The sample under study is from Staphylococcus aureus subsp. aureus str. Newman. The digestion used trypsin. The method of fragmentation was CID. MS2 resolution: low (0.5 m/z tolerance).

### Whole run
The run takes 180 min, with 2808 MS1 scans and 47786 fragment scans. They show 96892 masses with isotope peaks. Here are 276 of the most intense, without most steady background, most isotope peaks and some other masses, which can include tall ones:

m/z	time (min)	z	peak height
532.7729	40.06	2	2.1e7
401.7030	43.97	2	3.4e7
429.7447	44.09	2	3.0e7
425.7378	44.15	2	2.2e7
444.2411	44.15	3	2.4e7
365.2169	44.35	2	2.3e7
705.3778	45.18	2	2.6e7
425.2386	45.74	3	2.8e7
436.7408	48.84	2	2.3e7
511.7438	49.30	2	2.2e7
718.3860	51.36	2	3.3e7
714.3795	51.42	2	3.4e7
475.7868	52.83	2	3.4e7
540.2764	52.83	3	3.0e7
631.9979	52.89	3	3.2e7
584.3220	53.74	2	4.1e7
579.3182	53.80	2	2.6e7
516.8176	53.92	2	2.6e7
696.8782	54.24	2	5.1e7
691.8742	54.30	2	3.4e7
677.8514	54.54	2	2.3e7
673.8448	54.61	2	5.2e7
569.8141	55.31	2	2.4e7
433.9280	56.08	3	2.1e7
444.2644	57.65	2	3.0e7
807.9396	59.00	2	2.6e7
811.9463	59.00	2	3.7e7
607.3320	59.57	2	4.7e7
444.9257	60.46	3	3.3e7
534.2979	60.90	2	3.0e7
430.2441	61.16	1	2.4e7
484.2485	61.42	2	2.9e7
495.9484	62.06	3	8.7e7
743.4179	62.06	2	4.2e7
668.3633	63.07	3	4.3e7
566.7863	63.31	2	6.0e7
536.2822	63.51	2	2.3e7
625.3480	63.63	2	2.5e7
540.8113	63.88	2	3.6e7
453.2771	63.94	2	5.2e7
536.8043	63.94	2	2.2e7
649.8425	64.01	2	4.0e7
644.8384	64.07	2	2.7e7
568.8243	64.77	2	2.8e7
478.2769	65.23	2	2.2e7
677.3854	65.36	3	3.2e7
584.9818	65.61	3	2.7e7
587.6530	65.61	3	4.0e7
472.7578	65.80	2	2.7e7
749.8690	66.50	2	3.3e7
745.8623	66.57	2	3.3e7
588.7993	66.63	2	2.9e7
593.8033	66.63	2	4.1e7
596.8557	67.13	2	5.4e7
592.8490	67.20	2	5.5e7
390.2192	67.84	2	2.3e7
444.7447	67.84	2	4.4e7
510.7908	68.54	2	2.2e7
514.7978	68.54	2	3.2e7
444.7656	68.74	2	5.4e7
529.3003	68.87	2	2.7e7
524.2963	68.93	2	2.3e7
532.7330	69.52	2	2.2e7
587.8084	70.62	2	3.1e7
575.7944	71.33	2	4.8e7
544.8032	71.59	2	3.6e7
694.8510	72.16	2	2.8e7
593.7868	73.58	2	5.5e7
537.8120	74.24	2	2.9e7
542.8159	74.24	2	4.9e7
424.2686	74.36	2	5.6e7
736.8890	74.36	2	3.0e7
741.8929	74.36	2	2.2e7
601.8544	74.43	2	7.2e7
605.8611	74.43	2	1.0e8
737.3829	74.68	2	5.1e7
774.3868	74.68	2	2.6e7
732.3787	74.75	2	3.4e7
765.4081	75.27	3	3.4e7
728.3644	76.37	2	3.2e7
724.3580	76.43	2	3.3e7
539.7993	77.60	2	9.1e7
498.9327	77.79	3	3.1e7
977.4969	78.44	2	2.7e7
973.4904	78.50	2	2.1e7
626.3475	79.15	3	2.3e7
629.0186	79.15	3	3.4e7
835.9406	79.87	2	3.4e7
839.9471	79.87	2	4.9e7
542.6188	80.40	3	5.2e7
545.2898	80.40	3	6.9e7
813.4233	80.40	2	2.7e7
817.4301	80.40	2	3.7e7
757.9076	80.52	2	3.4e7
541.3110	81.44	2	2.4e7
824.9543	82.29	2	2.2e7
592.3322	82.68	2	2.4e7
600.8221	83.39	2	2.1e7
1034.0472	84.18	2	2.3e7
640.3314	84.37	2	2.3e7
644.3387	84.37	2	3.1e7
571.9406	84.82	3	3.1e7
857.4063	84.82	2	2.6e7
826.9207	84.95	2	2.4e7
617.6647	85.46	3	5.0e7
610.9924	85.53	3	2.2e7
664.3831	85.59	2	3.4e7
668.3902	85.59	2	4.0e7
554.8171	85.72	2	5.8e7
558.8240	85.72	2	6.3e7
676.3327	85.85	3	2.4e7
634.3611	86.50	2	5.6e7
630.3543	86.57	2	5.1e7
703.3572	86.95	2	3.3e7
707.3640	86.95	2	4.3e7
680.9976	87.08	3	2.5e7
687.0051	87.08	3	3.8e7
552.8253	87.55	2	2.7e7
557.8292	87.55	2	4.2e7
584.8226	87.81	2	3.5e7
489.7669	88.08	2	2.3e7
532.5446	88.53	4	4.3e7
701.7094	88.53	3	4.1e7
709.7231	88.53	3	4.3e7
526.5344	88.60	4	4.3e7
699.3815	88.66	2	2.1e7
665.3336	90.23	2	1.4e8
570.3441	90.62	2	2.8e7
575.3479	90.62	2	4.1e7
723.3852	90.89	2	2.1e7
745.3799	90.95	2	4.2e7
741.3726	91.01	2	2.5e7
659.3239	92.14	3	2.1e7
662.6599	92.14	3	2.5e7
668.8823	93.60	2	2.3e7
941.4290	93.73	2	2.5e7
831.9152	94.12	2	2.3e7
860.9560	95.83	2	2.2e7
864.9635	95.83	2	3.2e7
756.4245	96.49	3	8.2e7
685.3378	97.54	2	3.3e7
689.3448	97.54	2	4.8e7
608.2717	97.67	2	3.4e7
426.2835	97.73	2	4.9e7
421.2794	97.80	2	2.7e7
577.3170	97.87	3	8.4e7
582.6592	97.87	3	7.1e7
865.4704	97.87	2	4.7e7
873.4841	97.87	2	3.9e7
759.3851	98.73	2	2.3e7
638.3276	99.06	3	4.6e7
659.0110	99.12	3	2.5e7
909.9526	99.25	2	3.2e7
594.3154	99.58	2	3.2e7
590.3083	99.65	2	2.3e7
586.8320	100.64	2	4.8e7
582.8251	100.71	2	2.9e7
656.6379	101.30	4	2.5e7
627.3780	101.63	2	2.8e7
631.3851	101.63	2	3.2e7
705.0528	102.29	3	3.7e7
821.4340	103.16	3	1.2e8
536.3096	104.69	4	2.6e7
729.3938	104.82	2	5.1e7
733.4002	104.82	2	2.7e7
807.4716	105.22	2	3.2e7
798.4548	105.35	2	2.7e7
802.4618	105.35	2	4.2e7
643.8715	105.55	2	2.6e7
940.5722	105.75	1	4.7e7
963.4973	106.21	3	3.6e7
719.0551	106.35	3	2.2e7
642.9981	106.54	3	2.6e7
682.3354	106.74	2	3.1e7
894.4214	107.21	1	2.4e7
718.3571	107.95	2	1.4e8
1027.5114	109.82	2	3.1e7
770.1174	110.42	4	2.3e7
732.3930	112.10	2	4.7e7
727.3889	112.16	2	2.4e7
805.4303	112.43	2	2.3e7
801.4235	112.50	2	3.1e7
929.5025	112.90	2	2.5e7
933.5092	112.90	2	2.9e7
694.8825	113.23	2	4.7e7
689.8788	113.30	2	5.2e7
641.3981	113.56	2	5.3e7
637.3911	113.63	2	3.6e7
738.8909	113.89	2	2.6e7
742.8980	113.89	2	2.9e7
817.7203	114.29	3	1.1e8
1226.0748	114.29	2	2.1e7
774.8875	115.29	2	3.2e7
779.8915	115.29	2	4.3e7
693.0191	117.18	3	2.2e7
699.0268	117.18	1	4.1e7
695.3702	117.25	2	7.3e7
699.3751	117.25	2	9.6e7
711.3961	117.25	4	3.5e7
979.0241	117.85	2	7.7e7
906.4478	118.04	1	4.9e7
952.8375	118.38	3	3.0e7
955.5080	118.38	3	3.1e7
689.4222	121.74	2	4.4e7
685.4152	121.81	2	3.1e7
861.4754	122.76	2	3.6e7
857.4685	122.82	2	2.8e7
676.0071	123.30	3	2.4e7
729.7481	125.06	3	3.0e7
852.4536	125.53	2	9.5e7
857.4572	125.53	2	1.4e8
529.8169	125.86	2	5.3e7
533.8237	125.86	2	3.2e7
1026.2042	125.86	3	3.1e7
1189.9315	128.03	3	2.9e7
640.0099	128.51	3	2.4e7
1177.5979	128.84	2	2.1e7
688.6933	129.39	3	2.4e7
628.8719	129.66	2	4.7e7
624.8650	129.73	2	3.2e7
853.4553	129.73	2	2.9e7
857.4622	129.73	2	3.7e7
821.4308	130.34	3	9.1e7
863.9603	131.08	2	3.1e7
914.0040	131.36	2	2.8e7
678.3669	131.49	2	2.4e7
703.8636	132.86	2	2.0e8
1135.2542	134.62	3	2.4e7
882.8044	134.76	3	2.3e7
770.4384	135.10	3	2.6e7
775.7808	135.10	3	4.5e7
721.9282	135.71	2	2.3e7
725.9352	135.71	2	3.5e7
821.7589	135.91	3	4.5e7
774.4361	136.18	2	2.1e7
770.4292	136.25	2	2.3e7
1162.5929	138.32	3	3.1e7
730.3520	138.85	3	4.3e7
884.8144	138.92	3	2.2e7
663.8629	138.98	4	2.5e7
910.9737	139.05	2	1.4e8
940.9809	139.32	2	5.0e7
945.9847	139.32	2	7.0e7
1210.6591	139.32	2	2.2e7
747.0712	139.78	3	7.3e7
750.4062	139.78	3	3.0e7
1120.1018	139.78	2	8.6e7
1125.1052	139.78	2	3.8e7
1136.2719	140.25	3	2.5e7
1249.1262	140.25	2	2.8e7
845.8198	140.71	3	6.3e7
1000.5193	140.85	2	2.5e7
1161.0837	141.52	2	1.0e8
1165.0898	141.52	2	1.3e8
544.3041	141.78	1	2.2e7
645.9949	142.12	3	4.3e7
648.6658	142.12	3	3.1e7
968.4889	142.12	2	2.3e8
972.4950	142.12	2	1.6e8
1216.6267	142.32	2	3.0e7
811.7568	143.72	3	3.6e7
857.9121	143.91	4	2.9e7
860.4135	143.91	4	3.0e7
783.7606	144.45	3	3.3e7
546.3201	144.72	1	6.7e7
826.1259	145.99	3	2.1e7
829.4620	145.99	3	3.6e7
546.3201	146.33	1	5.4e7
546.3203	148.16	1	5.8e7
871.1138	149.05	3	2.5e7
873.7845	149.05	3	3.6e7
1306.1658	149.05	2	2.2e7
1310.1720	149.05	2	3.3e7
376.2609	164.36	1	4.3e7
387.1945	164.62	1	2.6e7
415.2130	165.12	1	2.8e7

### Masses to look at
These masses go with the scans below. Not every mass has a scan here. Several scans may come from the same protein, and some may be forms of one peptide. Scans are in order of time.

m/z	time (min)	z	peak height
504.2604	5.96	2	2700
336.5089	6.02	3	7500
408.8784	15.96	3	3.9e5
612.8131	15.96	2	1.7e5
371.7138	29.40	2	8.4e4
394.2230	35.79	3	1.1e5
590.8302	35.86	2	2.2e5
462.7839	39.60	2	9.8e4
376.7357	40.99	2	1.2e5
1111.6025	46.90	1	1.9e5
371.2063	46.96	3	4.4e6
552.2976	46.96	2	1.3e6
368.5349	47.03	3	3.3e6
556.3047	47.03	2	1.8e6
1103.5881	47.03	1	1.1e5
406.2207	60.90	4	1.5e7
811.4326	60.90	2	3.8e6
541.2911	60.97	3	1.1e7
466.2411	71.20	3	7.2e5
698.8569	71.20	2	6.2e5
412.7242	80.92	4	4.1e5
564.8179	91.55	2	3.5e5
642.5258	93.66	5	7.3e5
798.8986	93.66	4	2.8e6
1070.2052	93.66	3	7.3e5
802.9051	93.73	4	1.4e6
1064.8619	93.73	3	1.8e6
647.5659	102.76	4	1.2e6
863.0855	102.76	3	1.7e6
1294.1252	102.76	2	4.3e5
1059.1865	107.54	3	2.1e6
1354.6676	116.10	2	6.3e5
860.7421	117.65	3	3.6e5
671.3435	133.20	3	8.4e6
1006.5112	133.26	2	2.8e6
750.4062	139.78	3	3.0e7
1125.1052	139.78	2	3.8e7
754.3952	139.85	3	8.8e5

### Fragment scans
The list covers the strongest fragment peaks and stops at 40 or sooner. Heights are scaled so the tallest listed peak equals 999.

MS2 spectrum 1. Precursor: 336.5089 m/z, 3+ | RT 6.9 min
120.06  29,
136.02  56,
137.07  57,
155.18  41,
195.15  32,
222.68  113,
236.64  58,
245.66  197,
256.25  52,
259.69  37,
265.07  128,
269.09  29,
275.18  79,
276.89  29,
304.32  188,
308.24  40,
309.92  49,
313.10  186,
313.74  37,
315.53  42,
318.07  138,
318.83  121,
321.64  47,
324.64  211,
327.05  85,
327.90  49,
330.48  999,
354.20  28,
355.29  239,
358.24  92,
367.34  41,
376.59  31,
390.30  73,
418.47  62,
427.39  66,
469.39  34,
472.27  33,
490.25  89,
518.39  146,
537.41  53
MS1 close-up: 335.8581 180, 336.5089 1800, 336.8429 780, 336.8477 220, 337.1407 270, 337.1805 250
Annotated peaks: 155.18 y(1)+ | 256.25 y(2)+ | 355.29 y(3)+ | 518.39 y(4)+ | 259.69 y(4)++ | 367.34 y(6)++ | 275.18 b(2)+ | 490.25 b(4)+ | 245.66 b(4)++ | 327.05 b(5)++ | 358.24 y(6)-H2O++ | 472.27 b(4)-H2O+ | 330.48 precursor-H2O+++
Rank 1: HHNTYVTK(+8.01)
Reliability: near certain
Source protein: Superoxide dismutase [Mn/Fe] 1 (sodA, P0A0J1) (or a close relative)

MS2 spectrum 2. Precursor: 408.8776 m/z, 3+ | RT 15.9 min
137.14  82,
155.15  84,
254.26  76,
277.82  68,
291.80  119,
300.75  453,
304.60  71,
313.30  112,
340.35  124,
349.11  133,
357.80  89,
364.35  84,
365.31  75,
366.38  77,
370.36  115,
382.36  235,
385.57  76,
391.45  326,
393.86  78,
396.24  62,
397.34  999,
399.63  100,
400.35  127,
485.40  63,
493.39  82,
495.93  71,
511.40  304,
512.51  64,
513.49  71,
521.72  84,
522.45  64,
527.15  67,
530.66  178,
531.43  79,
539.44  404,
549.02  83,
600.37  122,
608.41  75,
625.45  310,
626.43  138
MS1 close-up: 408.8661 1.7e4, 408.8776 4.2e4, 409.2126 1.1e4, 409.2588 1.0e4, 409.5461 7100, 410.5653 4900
Annotated peaks: 155.15 y(1)+ | 254.26 y(2)+ | 382.36 y(3)+ | 511.40 y(4)+ | 625.45 y(5)+ | 313.30 y(5)++ | 539.44 y(9)++ | 485.40 b(4)+ | 600.37 b(5)+ | 300.75 b(5)++ | 357.80 b(6)++ | 137.14 y(1)-H2O+ | 364.35 y(3)-H2O+ | 493.39 y(4)-H2O+ | 608.41 y(5)-NH3+ | 291.80 b(5)-H2O++ | 370.36 a(3)+ | 512.51 y(4)+ 13C | 626.43 y(5)+ 13C
Rank 1: FK(+8.01)NSDNEQVK(+8.01)
Reliability: near certain
Source protein: Uncharacterized protein (NWMN_1526, A0A0H3KGW2)

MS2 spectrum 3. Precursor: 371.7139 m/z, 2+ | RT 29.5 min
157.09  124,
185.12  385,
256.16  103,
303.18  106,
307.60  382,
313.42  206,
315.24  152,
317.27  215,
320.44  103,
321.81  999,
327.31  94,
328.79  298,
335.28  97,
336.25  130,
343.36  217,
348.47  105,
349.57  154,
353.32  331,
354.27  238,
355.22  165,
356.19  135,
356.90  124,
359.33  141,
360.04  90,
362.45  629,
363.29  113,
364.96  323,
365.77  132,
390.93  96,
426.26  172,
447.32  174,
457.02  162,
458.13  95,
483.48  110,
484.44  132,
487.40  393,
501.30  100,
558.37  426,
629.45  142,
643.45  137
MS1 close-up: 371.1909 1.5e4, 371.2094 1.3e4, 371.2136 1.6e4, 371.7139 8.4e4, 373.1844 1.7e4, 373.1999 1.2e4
Annotated peaks: 343.36 y(3)+ | 307.60 y(6)++ | 501.30 y(5)+ or b(5)+ | 362.45 precursor-H2O++
Rank 1: QLSATSK(+8.01)
Reliability: toss-up
Lower-ranked matches: IKDGGPR (long shot)
The evidence is split between these peptides.
Source protein: Uncharacterized protein (TMSFP482_25060, A0A5S9I6X2), if the peptide is right

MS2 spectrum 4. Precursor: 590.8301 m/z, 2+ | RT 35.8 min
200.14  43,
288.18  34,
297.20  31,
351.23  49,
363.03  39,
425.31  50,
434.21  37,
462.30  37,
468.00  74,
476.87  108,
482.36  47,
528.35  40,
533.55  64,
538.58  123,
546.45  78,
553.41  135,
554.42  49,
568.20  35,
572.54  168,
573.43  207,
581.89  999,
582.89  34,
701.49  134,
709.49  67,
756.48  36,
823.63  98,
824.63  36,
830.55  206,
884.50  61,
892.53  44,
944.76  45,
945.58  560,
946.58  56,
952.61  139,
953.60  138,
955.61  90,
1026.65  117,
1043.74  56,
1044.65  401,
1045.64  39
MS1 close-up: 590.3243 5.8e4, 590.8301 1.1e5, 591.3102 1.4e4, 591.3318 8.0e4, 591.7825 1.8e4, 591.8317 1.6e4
Annotated peaks: 297.20 y(3)+ | 425.31 y(4)+ | 701.49 y(6)+ | 830.55 y(7)+ | 945.58 y(8)+ | 1044.65 y(9)+ | 756.48 b(6)+ | 884.50 b(7)+ | 955.61 b(8)+ | 1026.65 b(9)+ | 462.30 b(4)-H2O+ | 581.89 precursor-H2O++ | 946.58 y(8)+ 13C | 1045.64 y(9)+ 13C
Rank 1: K(+8.01)VDELYQAAK(+8.01)
Reliability: near certain
Source protein: a variant or close relative of Superoxide dismutase [Mn/Fe] 1 (sodA, P0A0J1)

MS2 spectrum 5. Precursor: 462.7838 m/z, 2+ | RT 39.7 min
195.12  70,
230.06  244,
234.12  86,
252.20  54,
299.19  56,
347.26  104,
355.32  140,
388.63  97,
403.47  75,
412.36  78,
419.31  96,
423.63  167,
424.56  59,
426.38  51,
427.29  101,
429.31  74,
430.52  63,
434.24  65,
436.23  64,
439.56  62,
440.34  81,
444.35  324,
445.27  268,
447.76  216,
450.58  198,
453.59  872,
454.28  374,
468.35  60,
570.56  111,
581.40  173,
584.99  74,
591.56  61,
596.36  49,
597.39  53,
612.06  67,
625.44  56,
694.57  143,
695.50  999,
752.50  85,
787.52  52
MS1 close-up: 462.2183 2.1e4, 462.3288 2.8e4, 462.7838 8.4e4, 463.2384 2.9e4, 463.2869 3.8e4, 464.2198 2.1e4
Annotated peaks: 355.32 y(3)+ | 468.35 y(4)+ | 581.40 y(5)+ | 695.50 y(6)+ | 412.36 y(7)++ | 230.06 b(2)+ | 570.56 b(5)+ | 440.34 b(4)-NH3+ | 752.50 b(7)-H2O+ | 429.31 a(4)+ | 453.59 precursor-H2O++
Rank 1: TQNIITVK(+8.01)
Reliability: near certain
Source protein: Uncharacterized protein (NWMN_0717, A0A0H3KF48)

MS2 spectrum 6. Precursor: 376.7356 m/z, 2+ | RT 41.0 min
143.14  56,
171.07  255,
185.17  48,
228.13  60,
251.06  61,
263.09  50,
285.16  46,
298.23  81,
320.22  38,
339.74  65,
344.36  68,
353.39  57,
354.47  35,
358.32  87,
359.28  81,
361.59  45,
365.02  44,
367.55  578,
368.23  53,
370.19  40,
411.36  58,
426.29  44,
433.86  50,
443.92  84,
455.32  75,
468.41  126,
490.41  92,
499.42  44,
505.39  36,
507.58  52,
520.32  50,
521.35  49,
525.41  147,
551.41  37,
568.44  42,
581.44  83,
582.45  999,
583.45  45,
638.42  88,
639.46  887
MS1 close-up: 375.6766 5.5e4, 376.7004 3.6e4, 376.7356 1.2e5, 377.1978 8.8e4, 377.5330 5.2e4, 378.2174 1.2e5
Annotated peaks: 185.17 y(1)+ | 298.23 y(2)+ | 411.36 y(3)+ | 468.41 y(4)+ | 525.41 y(5)+ | 582.45 y(6)+ | 639.46 y(7)+ | 320.22 y(7)++ | 171.07 b(2)+ | 228.13 b(3)+ | 285.16 b(4)+ | 455.32 b(6)+ | 568.44 b(7)+ | 143.14 a(2)+ | 367.55 precursor-H2O++ | 583.45 y(6)+ 13C
Rank 1: LGGGGLIR(+10.01)
Reliability: near certain
Source protein: Uncharacterized protein (NWMN_0717, A0A0H3KF48)

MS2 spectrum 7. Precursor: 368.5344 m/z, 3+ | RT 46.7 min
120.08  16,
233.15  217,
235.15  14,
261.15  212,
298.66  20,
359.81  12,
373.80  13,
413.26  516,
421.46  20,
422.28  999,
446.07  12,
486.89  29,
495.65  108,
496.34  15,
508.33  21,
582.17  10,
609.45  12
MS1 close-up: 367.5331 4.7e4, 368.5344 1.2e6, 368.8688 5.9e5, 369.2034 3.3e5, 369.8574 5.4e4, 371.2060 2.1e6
Annotated peaks: 508.33 y(4)+ | 422.28 y(7)++ | 495.65 y(8)++ | 261.15 b(2)+ | 413.26 y(7)-H2O++ | 486.89 y(8)-H2O++ | 233.15 a(2)+
Rank 1: IFPHTPYTK
Reliability: near certain
Source protein: Large ribosomal subunit protein uL16 (rplP, A6QJ85)

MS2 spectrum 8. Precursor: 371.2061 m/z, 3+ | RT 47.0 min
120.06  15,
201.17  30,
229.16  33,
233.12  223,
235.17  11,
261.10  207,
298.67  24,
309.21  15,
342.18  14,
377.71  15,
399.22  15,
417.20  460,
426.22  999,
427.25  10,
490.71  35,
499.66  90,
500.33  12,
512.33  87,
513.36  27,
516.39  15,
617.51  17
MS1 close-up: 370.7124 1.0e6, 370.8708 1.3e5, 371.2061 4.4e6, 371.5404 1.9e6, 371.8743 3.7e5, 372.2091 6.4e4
Compared with scan 7, this peptide measures about 8.02 Da heavier. The peaks in common include scan 7's b(2)+. Moved by the same mass, divided by the ion's charge: that scan's y(4)+ to 516.39, y(7)++ to 426.22, y(8)++ to 499.66.
Annotated peaks: 516.39 y(4)+ | 426.22 y(7)++ | 499.66 y(8)++ | 261.10 b(2)+ | 298.67 b(5)++ | 417.20 y(7)-H2O++ | 490.71 y(8)-H2O++ | 233.12 a(2)+
Rank 1: IFPHTPYTK(+8.01)
Reliability: near certain
Source protein: Large ribosomal subunit protein uL16 (rplP, A6QJ85)

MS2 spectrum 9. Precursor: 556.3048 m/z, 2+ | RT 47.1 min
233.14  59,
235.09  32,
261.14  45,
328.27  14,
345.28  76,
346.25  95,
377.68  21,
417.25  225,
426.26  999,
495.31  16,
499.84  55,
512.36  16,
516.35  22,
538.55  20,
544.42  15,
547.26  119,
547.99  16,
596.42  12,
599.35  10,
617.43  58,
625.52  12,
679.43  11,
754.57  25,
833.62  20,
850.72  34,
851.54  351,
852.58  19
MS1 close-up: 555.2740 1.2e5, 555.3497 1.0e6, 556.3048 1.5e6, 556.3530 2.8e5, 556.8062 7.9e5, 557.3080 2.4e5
Same neutral mass as scan 8, in a different charge state and at about the same time. The peaks in common include scan 8's b(2)+, y(4)+, y(7)++ and y(8)++.
Annotated peaks: 516.35 y(4)+ | 617.43 y(5)+ | 754.57 y(6)+ | 377.68 y(6)++ | 851.54 y(7)+ | 426.26 y(7)++ | 499.84 y(8)++ | 261.14 b(2)+ | 495.31 b(4)+ | 596.42 b(5)+ | 417.25 y(7)-H2O++ | 233.14 a(2)+ | 547.26 precursor-H2O++ | 852.58 y(7)+ 13C
Rank 1: IFPHTPYTK(+8.01)
Reliability: near certain
Source protein: Large ribosomal subunit protein uL16 (rplP, A6QJ85)

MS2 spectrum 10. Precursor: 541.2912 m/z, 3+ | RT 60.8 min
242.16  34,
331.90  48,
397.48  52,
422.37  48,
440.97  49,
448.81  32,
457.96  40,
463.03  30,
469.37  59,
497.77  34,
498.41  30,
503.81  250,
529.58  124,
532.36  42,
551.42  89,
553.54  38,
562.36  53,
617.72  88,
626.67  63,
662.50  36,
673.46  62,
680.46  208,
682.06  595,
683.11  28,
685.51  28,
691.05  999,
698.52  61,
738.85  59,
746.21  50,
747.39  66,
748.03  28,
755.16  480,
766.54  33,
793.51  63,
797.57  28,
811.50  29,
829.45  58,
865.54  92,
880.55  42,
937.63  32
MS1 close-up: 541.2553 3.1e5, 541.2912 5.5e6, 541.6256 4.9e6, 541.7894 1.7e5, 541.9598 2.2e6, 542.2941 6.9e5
Annotated peaks: 422.37 y(3)+ | 551.42 y(4)+ | 680.46 y(5)+ | 793.51 y(6)+ | 397.48 y(6)++ | 880.55 y(7)+ | 440.97 y(7)++ | 937.63 y(8)+ | 469.37 y(8)++ | 562.36 y(9)++ | 691.05 y(11)++ | 755.16 y(12)++ | 503.81 y(12)+++ | 242.16 b(2)+ | 685.51 b(5)+ | 829.45 b(7)+ | 662.50 y(5)-H2O+ | 682.06 y(11)-H2O++ | 811.50 b(7)-H2O+ | 617.72 y(10)-H2O++ or y(10)-NH3++
Rank 1: IKEQWGSLEEFKK
Reliability: near certain
Source protein: Superoxide dismutase [Mn/Fe] 1 (sodA, P0A0J1)

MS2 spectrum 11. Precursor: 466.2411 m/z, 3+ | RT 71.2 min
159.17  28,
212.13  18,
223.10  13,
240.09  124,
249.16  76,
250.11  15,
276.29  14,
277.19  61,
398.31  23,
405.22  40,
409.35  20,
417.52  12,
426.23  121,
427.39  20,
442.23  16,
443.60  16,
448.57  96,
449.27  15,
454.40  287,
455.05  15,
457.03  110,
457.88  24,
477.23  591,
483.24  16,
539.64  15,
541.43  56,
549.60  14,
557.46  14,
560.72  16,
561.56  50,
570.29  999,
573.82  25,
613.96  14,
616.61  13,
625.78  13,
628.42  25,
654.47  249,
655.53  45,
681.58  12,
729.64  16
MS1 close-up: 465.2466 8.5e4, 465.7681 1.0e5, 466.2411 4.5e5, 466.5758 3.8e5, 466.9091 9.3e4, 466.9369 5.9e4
Annotated peaks: 405.22 y(6)++ | 448.57 y(7)++ | 477.23 y(8)++ | 570.29 y(9)++ | 240.09 b(2)-H2O+ | 426.23 b(3)-H2O+ | 159.17 immonium W | 427.39 b(3)-H2O+ 13C
Rank 1: EQWGSLEEFK(+8.01)K(+8.01)
Reliability: very likely
Source protein: Superoxide dismutase [Mn/Fe] 1 (sodA, P0A0J1)

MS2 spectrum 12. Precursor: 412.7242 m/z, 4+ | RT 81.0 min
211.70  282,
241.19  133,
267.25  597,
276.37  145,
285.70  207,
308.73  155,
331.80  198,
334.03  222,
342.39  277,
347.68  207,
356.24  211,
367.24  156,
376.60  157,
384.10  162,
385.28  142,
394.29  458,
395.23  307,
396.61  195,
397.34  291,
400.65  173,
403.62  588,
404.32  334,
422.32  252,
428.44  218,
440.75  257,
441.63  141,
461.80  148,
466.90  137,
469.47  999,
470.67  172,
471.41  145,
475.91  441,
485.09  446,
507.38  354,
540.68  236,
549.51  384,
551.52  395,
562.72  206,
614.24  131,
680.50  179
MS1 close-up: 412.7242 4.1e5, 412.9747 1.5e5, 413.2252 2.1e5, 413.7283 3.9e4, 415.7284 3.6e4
Compared with scan 10, the neutral mass is about 26.02 Da heavier. Shared peaks include that scan's y(3)+, y(4)+, y(5)+, y(7)++, y(8)++ and y(9)++.
Annotated peaks: 422.32 y(3)+ | 551.52 y(4)+ | 276.37 y(4)++ | 680.50 y(5)+ | 440.75 y(7)++ | 469.47 y(8)++ | 562.72 y(9)++ | 356.24 b(5)++ | 428.44 b(7)++ | 485.09 b(8)++ | 549.51 b(9)++ | 614.24 b(10)++ | 404.32 y(3)-H2O+ | 507.38 b(4)-H2O+ | 397.34 b(3)+ or y(6)++
Rank 1: (+26.02)-IKEQWGSLEEFKK
Reliability: very likely
Source protein: Superoxide dismutase [Mn/Fe] 1 (sodA, P0A0J1)

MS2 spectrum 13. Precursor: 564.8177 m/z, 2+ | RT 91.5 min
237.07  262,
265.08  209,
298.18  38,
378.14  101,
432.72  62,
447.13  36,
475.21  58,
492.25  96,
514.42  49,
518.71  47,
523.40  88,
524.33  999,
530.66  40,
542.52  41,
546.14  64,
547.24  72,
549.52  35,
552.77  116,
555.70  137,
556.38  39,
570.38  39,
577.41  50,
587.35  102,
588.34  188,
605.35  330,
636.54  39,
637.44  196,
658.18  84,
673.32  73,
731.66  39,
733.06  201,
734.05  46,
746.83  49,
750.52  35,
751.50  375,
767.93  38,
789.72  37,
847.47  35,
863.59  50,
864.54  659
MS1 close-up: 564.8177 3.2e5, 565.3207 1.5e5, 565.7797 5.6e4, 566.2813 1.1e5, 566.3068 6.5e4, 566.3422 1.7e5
Annotated peaks: 298.18 y(2)+ | 524.33 y(4)+ | 637.44 y(5)+ | 751.50 y(6)+ | 864.54 y(7)+ | 514.42 y(8)++ | 265.08 b(2)+ | 378.14 b(3)+ | 492.25 b(4)+ | 605.35 b(5)+ | 847.47 y(7)-NH3+ | 475.21 b(4)-NH3+ | 587.35 b(5)-H2O+ | 588.34 b(5)-NH3+ | 237.07 a(2)+ | 577.41 a(5)+ | 555.70 precursor-H2O++
Rank 1: TYLNIPELR(+10.01)
Reliability: near certain
Source protein: Transcription factor FapR (fapR, P67619)

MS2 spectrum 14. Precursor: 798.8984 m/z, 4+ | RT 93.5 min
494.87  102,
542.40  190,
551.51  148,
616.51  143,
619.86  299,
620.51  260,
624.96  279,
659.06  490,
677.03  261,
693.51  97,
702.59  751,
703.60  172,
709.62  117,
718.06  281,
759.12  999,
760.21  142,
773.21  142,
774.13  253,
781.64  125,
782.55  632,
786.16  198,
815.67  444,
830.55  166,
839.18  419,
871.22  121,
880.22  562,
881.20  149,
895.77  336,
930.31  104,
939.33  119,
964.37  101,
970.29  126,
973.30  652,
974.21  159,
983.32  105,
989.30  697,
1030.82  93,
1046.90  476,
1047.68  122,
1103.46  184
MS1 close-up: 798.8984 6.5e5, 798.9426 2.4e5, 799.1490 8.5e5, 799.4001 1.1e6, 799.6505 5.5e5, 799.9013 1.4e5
Annotated peaks: 702.59 y(13)++ | 759.12 y(14)++ | 815.67 y(15)++ | 880.22 y(16)++ | 1046.90 y(18)++ | 1103.46 y(19)++ | 494.87 b(10)++ | 551.51 b(11)++ | 624.96 b(12)++ | 718.06 b(13)++ | 782.55 b(14)++ | 839.18 b(15)++ | 895.77 b(16)++ | 939.33 b(17)++ | 659.06 y(12)++ or b(18)+++ | 973.30 y(17)++ or b(27)+++
Rank 1: NNGGGHLNHSLFWELLSPNSEEKGTVVEK
Reliability: very likely
Source protein: Superoxide dismutase [Mn/Fe] 1 (sodA, P0A0J1)

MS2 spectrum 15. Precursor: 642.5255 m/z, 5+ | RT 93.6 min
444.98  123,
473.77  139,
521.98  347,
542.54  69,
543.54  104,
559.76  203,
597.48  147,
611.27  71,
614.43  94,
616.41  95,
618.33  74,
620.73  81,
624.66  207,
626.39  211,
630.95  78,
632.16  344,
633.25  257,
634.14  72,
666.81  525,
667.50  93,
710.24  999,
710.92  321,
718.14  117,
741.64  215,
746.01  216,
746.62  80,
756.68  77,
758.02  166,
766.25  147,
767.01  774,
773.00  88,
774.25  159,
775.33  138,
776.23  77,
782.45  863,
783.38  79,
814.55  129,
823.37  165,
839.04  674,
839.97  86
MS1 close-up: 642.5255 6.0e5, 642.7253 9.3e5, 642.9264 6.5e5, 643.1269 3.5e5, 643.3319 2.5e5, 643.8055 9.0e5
Against scan 14, the neutral mass is about 16.03 Da heavier. The peaks in common include scan 14's b(14)++ and b(15)++. Shifted by that mass, divided by the ion's charge: scan 14's y(14)++ to 767.01, y(15)++ to 823.37.
Annotated peaks: 618.33 y(11)++ | 666.81 y(12)++ | 767.01 y(14)++ | 823.37 y(15)++ | 782.45 b(14)++ | 521.98 b(14)+++ | 839.04 b(15)++
Rank 1: NNGGGHLNHSLFWELLSPNSEEK(+8.01)GTVVEK(+8.01)
Reliability: very likely
Source protein: Superoxide dismutase [Mn/Fe] 1 (sodA, P0A0J1)

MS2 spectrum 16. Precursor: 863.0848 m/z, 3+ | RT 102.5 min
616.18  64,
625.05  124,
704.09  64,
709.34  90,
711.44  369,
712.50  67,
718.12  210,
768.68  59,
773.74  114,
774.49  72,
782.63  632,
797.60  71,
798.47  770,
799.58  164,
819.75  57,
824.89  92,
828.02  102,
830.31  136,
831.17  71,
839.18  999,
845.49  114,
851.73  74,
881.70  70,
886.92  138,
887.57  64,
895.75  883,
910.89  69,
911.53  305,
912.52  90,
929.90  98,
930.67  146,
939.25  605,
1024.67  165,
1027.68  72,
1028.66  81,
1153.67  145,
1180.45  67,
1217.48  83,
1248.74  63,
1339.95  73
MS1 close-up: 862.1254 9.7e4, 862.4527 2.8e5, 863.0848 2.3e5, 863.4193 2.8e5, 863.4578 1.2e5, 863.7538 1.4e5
Against scan 14, the neutral mass is about 605.33 Da lighter. Shared peaks include that scan's b(12)++, b(13)++, b(14)++, b(15)++, b(16)++ and b(17)++.
Annotated peaks: 711.44 y(6)+ | 798.47 y(7)+ | 911.53 y(8)+ | 1024.67 y(9)+ | 1153.67 y(10)+ | 1180.45 y(21)++ | 1248.74 b(12)+ | 625.05 b(12)++ | 718.12 b(13)++ | 782.63 b(14)++ | 839.18 b(15)++ | 895.75 b(16)++ | 939.25 b(17)++ | 1217.48 b(22)++ | 712.50 y(6)+ 13C | 799.58 y(7)+ 13C
Rank 1: NNGGGHLNHSLFWELLSPNSEEK(+8.01)
Reliability: very likely
Source protein: Superoxide dismutase [Mn/Fe] 1 (sodA, P0A0J1)

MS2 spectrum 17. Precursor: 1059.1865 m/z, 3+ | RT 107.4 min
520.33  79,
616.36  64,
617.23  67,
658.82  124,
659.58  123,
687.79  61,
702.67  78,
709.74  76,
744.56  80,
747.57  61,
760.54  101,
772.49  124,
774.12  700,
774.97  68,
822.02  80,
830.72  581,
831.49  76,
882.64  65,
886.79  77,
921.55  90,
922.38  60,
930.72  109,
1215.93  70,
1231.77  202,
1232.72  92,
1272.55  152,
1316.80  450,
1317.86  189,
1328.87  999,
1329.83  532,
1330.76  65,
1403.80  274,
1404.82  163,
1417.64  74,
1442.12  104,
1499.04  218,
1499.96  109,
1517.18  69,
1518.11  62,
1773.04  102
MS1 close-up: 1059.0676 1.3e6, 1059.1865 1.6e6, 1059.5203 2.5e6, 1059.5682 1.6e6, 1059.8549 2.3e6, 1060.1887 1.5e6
Annotated peaks: 760.54 y(7)+ | 1316.80 y(12)+ | 658.82 y(12)++ | 1403.80 y(13)+ | 702.67 y(13)++ | 1328.87 y(23)++ | 520.33 b(6)+ | 747.57 b(8)+ | 1231.77 b(12)+ | 1417.64 b(13)+ | 774.12 b(14)++ | 830.72 b(15)++ | 1773.04 b(16)+ | 930.72 b(17)++ | 921.55 b(17)-H2O++ | 1272.55 y(22)++ or b(23)++ | 1442.12 b(27)-H2O++ or b(27)-NH3++ | 1232.72 b(12)+ 13C | 1317.86 y(12)+ 13C | 1404.82 y(13)+ 13C
Rank 1: NN(-17.03)GGGHLNHSLFWELLSPNSEEKGTVVEK
Reliability: long shot
Lower-ranked matches: N(-17.03)NGGGHLNHSLFWELLSPNSEEKGTVVEK (long shot)
The fragments leave the site open.
Source protein: Superoxide dismutase [Mn/Fe] 1 (sodA, P0A0J1), if the peptide is right

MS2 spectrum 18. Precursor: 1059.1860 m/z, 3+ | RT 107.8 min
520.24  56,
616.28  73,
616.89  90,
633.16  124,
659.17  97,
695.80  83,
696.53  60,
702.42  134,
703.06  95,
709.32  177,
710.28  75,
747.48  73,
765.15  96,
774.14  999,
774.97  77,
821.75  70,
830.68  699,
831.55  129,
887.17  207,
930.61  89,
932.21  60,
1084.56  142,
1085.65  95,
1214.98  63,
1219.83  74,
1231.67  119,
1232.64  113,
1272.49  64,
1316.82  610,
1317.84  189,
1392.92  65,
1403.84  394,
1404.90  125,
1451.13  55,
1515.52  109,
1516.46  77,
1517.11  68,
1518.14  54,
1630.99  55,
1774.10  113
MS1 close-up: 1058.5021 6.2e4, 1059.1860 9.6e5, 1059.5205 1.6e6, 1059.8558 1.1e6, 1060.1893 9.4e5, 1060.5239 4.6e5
Annotated peaks: 1219.83 y(11)+ | 1316.82 y(12)+ | 659.17 y(12)++ | 1403.84 y(13)+ | 702.42 y(13)++ | 1517.11 y(14)+ | 932.21 y(24)+++ | 520.24 b(6)+ | 633.16 b(7)+ | 747.48 b(8)+ | 1084.56 b(11)+ | 1231.67 b(12)+ | 709.32 b(13)++ | 774.14 b(14)++ | 830.68 b(15)++ | 887.17 b(16)++ | 930.61 b(17)++ | 1451.13 b(27)++ | 1515.52 b(28)++ | 765.15 b(14)-H2O++ or y(20)+++ | 1085.65 b(11)+ 13C | 1232.64 b(12)+ 13C | 1317.84 y(12)+ 13C | 1404.90 y(13)+ 13C | 1518.14 y(14)+ 13C
Rank 1: N(-17.03)NGGGHLNHSLFWELLSPNSEEKGTVVEK
Reliability: long shot
Lower-ranked matches: NN(-17.03)GGGHLNHSLFWELLSPNSEEKGTVVEK (long shot); NNGGGHLN(-17.03)HSLFWELLSPNSEEKGTVVEK (long shot)
The fragments leave the site open.
Source protein: Superoxide dismutase [Mn/Fe] 1 (sodA, P0A0J1), if the peptide is right

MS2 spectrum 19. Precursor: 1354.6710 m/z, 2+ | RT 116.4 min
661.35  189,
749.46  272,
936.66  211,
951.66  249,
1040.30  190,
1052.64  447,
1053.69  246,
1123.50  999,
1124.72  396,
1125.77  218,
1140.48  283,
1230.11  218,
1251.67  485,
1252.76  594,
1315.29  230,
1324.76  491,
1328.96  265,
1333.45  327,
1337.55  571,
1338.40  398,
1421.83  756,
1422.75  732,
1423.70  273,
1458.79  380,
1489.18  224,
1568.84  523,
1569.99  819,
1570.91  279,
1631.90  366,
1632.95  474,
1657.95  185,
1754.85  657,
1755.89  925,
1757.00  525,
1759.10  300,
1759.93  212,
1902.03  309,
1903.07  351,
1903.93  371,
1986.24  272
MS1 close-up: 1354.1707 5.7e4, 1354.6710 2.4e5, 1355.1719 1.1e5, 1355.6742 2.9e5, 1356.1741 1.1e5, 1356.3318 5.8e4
Annotated peaks: 749.46 y(6)+ | 1052.64 y(9)+ | 1123.50 y(10)+ | 1251.67 y(11)+ | 1421.83 y(13)+ | 1568.84 y(14)+ | 1754.85 y(16)+ | 1902.03 y(17)+ | 1140.48 b(11)+ | 936.66 b(9)-H2O+ | 951.66 y(8)+ or y(17)++ | 1053.69 y(9)+ 13C | 1422.75 y(13)+ 13C | 1903.07 y(17)+ 13C
Rank 1: SKGGNYVTFGEFGLQATTTSWITSR
Reliability: very likely
Source protein: Large ribosomal subunit protein uL16 (rplP, A6QJ85)

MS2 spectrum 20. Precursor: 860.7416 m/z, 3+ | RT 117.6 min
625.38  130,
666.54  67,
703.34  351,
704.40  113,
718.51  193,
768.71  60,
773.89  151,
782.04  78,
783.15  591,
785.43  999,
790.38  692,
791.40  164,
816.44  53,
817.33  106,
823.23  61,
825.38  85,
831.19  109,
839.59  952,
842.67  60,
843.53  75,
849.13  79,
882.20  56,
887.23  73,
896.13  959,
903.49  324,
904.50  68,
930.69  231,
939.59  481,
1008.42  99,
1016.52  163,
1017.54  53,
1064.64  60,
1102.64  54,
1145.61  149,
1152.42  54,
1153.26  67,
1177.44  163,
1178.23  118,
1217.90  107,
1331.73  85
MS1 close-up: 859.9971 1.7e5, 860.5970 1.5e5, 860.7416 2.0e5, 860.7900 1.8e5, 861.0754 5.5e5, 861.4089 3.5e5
Against scan 16, this peptide measures about 7.03 Da lighter. Recurring here: scan 16's b(12)++, b(13)++, b(15)++, b(16)++, b(17)++ and b(22)++.
Annotated peaks: 703.34 y(6)+ | 790.38 y(7)+ | 903.49 y(8)+ | 1016.52 y(9)+ | 1145.61 y(10)+ | 1331.73 y(11)+ | 666.54 y(11)++ | 1102.64 b(11)+ | 625.38 b(12)++ | 718.51 b(13)++ | 783.15 b(14)++ | 839.59 b(15)++ | 896.13 b(16)++ | 939.59 b(17)++ | 1153.26 b(21)++ | 1217.90 b(22)++ | 773.89 b(14)-H2O++ | 930.69 b(17)-H2O++ | 704.40 y(6)+ 13C | 791.40 y(7)+ 13C | 904.50 y(8)+ 13C | 1017.54 y(9)+ 13C
Rank 1: NN(+0.98)GGGHLNHSLFWELLSPNSEEK
Reliability: toss-up
Lower-ranked matches: NNGGGHLN(+0.98)HSLFWELLSPNSEEK (long shot); N(+0.98)NGGGHLNHSLFWELLSPNSEEK (long shot)
The fragments leave the site open.
Source protein: Superoxide dismutase [Mn/Fe] 1 (sodA, P0A0J1), if the peptide is right

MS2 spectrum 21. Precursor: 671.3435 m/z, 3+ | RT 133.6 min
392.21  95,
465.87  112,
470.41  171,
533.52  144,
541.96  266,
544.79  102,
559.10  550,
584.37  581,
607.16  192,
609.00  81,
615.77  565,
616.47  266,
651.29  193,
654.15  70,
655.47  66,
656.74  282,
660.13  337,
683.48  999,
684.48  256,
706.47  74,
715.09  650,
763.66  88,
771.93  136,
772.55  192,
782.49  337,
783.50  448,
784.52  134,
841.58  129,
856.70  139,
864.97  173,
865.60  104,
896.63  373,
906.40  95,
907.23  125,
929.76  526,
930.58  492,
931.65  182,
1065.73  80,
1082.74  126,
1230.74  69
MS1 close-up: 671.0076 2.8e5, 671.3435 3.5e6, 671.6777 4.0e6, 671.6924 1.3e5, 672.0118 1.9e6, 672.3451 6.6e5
Annotated peaks: 470.41 y(3)+ | 584.37 y(4)+ | 683.48 y(5)+ | 782.49 y(6)+ | 896.63 y(7)+ | 1082.74 y(8)+ | 541.96 y(8)++ | 651.29 y(10)++ | 655.47 b(5)+ | 783.50 b(7)+ | 465.87 b(8)++ | 559.10 b(9)++ | 1230.74 b(10)+ | 715.09 b(12)++ | 771.93 b(13)++ | 864.97 b(14)++ | 929.76 b(15)++ | 392.21 b(7)++ or y(6)++ | 615.77 b(10)++ or y(9)++ | 784.52 b(7)+ 13C
Rank 1: R(+10.01)PDYIGAFWNVVNWEK(+8.01)
Reliability: near certain
Source protein: Superoxide dismutase [Mn/Fe] 1 (sodA, P0A0J1)

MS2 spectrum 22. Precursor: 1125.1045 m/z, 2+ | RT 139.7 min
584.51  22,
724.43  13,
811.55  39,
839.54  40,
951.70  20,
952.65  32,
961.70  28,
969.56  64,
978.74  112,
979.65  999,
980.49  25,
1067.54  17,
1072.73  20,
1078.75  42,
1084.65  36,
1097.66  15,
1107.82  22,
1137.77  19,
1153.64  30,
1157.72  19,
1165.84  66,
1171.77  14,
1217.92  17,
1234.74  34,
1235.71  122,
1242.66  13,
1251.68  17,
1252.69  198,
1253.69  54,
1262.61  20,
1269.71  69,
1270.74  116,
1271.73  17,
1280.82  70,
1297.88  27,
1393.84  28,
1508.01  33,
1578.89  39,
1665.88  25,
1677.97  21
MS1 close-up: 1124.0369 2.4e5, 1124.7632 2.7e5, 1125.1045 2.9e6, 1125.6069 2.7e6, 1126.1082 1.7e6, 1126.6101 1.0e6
Annotated peaks: 584.51 y(5)+ | 811.55 y(7)+ | 979.65 y(9)+ | 1078.75 y(10)+ | 1165.84 y(11)+ | 1280.82 y(12)+ | 1393.84 y(13)+ | 1508.01 y(14)+ | 1578.89 y(15)+ | 1677.97 y(16)+ | 969.56 b(9)+ | 1084.65 b(10)+ | 1270.74 b(12)+ | 1665.88 b(16)+ | 961.70 y(9)-H2O+ | 1262.61 y(12)-H2O+ | 1072.73 y(20)-H2O++ | 724.43 b(7)-H2O+ | 839.54 b(8)-NH3+ | 952.65 b(9)-NH3+ | 1153.64 b(11)-H2O+ | 1252.69 b(12)-H2O+ | 980.49 y(9)+ 13C | 1271.73 b(12)+ 13C
Rank 1: SIEEIVANLDSVPANIQTAVR(+10.01)
Reliability: near certain
Source protein: Superoxide dismutase [Mn/Fe] 1 (sodA, P0A0J1)

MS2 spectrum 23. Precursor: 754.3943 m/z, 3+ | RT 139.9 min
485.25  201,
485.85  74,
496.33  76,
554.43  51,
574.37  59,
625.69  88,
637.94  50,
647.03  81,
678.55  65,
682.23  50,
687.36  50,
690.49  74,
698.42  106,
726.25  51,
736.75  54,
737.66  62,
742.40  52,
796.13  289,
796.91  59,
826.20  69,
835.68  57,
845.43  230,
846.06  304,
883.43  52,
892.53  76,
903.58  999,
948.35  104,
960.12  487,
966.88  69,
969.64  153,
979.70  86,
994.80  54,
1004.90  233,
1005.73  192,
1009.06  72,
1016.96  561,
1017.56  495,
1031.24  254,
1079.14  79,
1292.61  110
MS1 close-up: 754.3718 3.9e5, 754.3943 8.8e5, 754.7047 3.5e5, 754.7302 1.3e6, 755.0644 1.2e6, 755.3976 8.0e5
Annotated peaks: 574.37 y(5)+ | 687.36 y(6)+ | 796.13 y(15)++ | 845.43 y(16)++ | 966.88 y(18)++ | 1031.24 y(19)++ | 742.40 b(7)+ | 994.80 b(19)++ | 835.68 b(16)-H2O++ | 485.25 y(9)++ or b(9)++ | 647.03 y(12)++ or b(12)++ | 969.64 y(9)+ or b(9)+ | 1292.61 y(12)+ or b(12)+
Rank 1: SIEEIVANLDSVPANIQTAVR with a sodium ion in place of a proton (+21.982 Da); the site is not settled
Reliability: toss-up
Source protein: Superoxide dismutase [Mn/Fe] 1 (sodA, P0A0J1), if the peptide is right

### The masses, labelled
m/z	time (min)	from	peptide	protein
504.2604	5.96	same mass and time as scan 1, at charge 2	HHNTYVTK(+8.01)	sodA (or a close relative)
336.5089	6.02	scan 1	HHNTYVTK(+8.01)	sodA (or a close relative)
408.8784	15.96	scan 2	FK(+8.01)NSDNEQVK(+8.01)	Uncharacterized protein (A0A0H3KGW2)
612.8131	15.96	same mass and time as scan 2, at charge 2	FK(+8.01)NSDNEQVK(+8.01)	Uncharacterized protein (A0A0H3KGW2)
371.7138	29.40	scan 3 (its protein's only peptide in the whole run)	QLSATSK(+8.01) (uncertain)	Uncharacterized protein (A0A5S9I6X2), if the peptide is right (rests on one peptide)
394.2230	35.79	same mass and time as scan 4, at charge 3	K(+8.01)VDELYQAAK(+8.01)	a variant or close relative of sodA
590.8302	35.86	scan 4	K(+8.01)VDELYQAAK(+8.01)	a variant or close relative of sodA
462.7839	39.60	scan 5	TQNIITVK(+8.01)	Uncharacterized protein (A0A0H3KF48)
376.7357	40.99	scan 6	LGGGGLIR(+10.01)	Uncharacterized protein (A0A0H3KF48)
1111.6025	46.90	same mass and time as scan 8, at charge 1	IFPHTPYTK(+8.01)	rplP
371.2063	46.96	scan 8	IFPHTPYTK(+8.01)	rplP
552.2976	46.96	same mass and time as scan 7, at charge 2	IFPHTPYTK	rplP
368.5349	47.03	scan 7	IFPHTPYTK	rplP
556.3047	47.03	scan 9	IFPHTPYTK(+8.01)	rplP
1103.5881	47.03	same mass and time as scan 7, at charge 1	IFPHTPYTK	rplP
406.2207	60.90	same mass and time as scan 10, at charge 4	IKEQWGSLEEFKK	sodA
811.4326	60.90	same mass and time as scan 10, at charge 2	IKEQWGSLEEFKK	sodA
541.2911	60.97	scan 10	IKEQWGSLEEFKK	sodA
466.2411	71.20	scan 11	EQWGSLEEFK(+8.01)K(+8.01)	sodA
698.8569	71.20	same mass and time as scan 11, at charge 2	EQWGSLEEFK(+8.01)K(+8.01)	sodA
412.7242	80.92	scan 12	(+26.02)-IKEQWGSLEEFKK	sodA
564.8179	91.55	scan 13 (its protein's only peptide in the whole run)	TYLNIPELR(+10.01)	fapR (rests on one peptide)
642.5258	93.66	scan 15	NNGGGHLNHSLFWELLSPNSEEK(+8.01)GTVVEK(+8.01)	sodA
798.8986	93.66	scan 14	NNGGGHLNHSLFWELLSPNSEEKGTVVEK	sodA
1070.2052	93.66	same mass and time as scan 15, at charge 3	NNGGGHLNHSLFWELLSPNSEEK(+8.01)GTVVEK(+8.01)	sodA
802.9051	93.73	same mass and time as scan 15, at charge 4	NNGGGHLNHSLFWELLSPNSEEK(+8.01)GTVVEK(+8.01)	sodA
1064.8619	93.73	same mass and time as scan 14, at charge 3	NNGGGHLNHSLFWELLSPNSEEKGTVVEK	sodA
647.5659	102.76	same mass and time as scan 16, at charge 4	NNGGGHLNHSLFWELLSPNSEEK(+8.01)	sodA
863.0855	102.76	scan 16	NNGGGHLNHSLFWELLSPNSEEK(+8.01)	sodA
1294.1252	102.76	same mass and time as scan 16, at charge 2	NNGGGHLNHSLFWELLSPNSEEK(+8.01)	sodA
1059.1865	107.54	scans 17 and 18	NN(-17.03)GGGHLNHSLFWELLSPNSEEKGTVVEK (only a guess)	sodA, if the peptide is right
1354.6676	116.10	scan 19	SKGGNYVTFGEFGLQATTTSWITSR	rplP
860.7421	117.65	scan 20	NN(+0.98)GGGHLNHSLFWELLSPNSEEK (uncertain)	sodA, if the peptide is right
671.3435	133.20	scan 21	R(+10.01)PDYIGAFWNVVNWEK(+8.01)	sodA
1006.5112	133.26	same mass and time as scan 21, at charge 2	R(+10.01)PDYIGAFWNVVNWEK(+8.01)	sodA
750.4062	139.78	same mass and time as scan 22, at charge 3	SIEEIVANLDSVPANIQTAVR(+10.01)	sodA
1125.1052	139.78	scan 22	SIEEIVANLDSVPANIQTAVR(+10.01)	sodA
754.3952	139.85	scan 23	SIEEIVANLDSVPANIQTAVR + a sodium ion in place of a proton (+21.982 Da) (site open) (only a guess)	sodA, if the peptide is right

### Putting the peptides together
- Scans 1, 4, 10, 11, 12, 14, 15, 16, 21 and 22: 8 peptides of Superoxide dismutase [Mn/Fe] 1 (sodA, P0A0J1) or of its close relatives. Scans 17, 18, 20 and 23 may belong here too.
- Scans 5 and 6: 2 peptides of Uncharacterized protein (NWMN_0717, A0A0H3KF48). These scans cover residues 2-9 and 107-114 of its 213 residues.
- Scans 7, 8, 9 and 19: 2 peptides of Large ribosomal subunit protein uL16 (rplP, A6QJ85). These scans cover residues 21-45 and 68-76 of its 144 residues.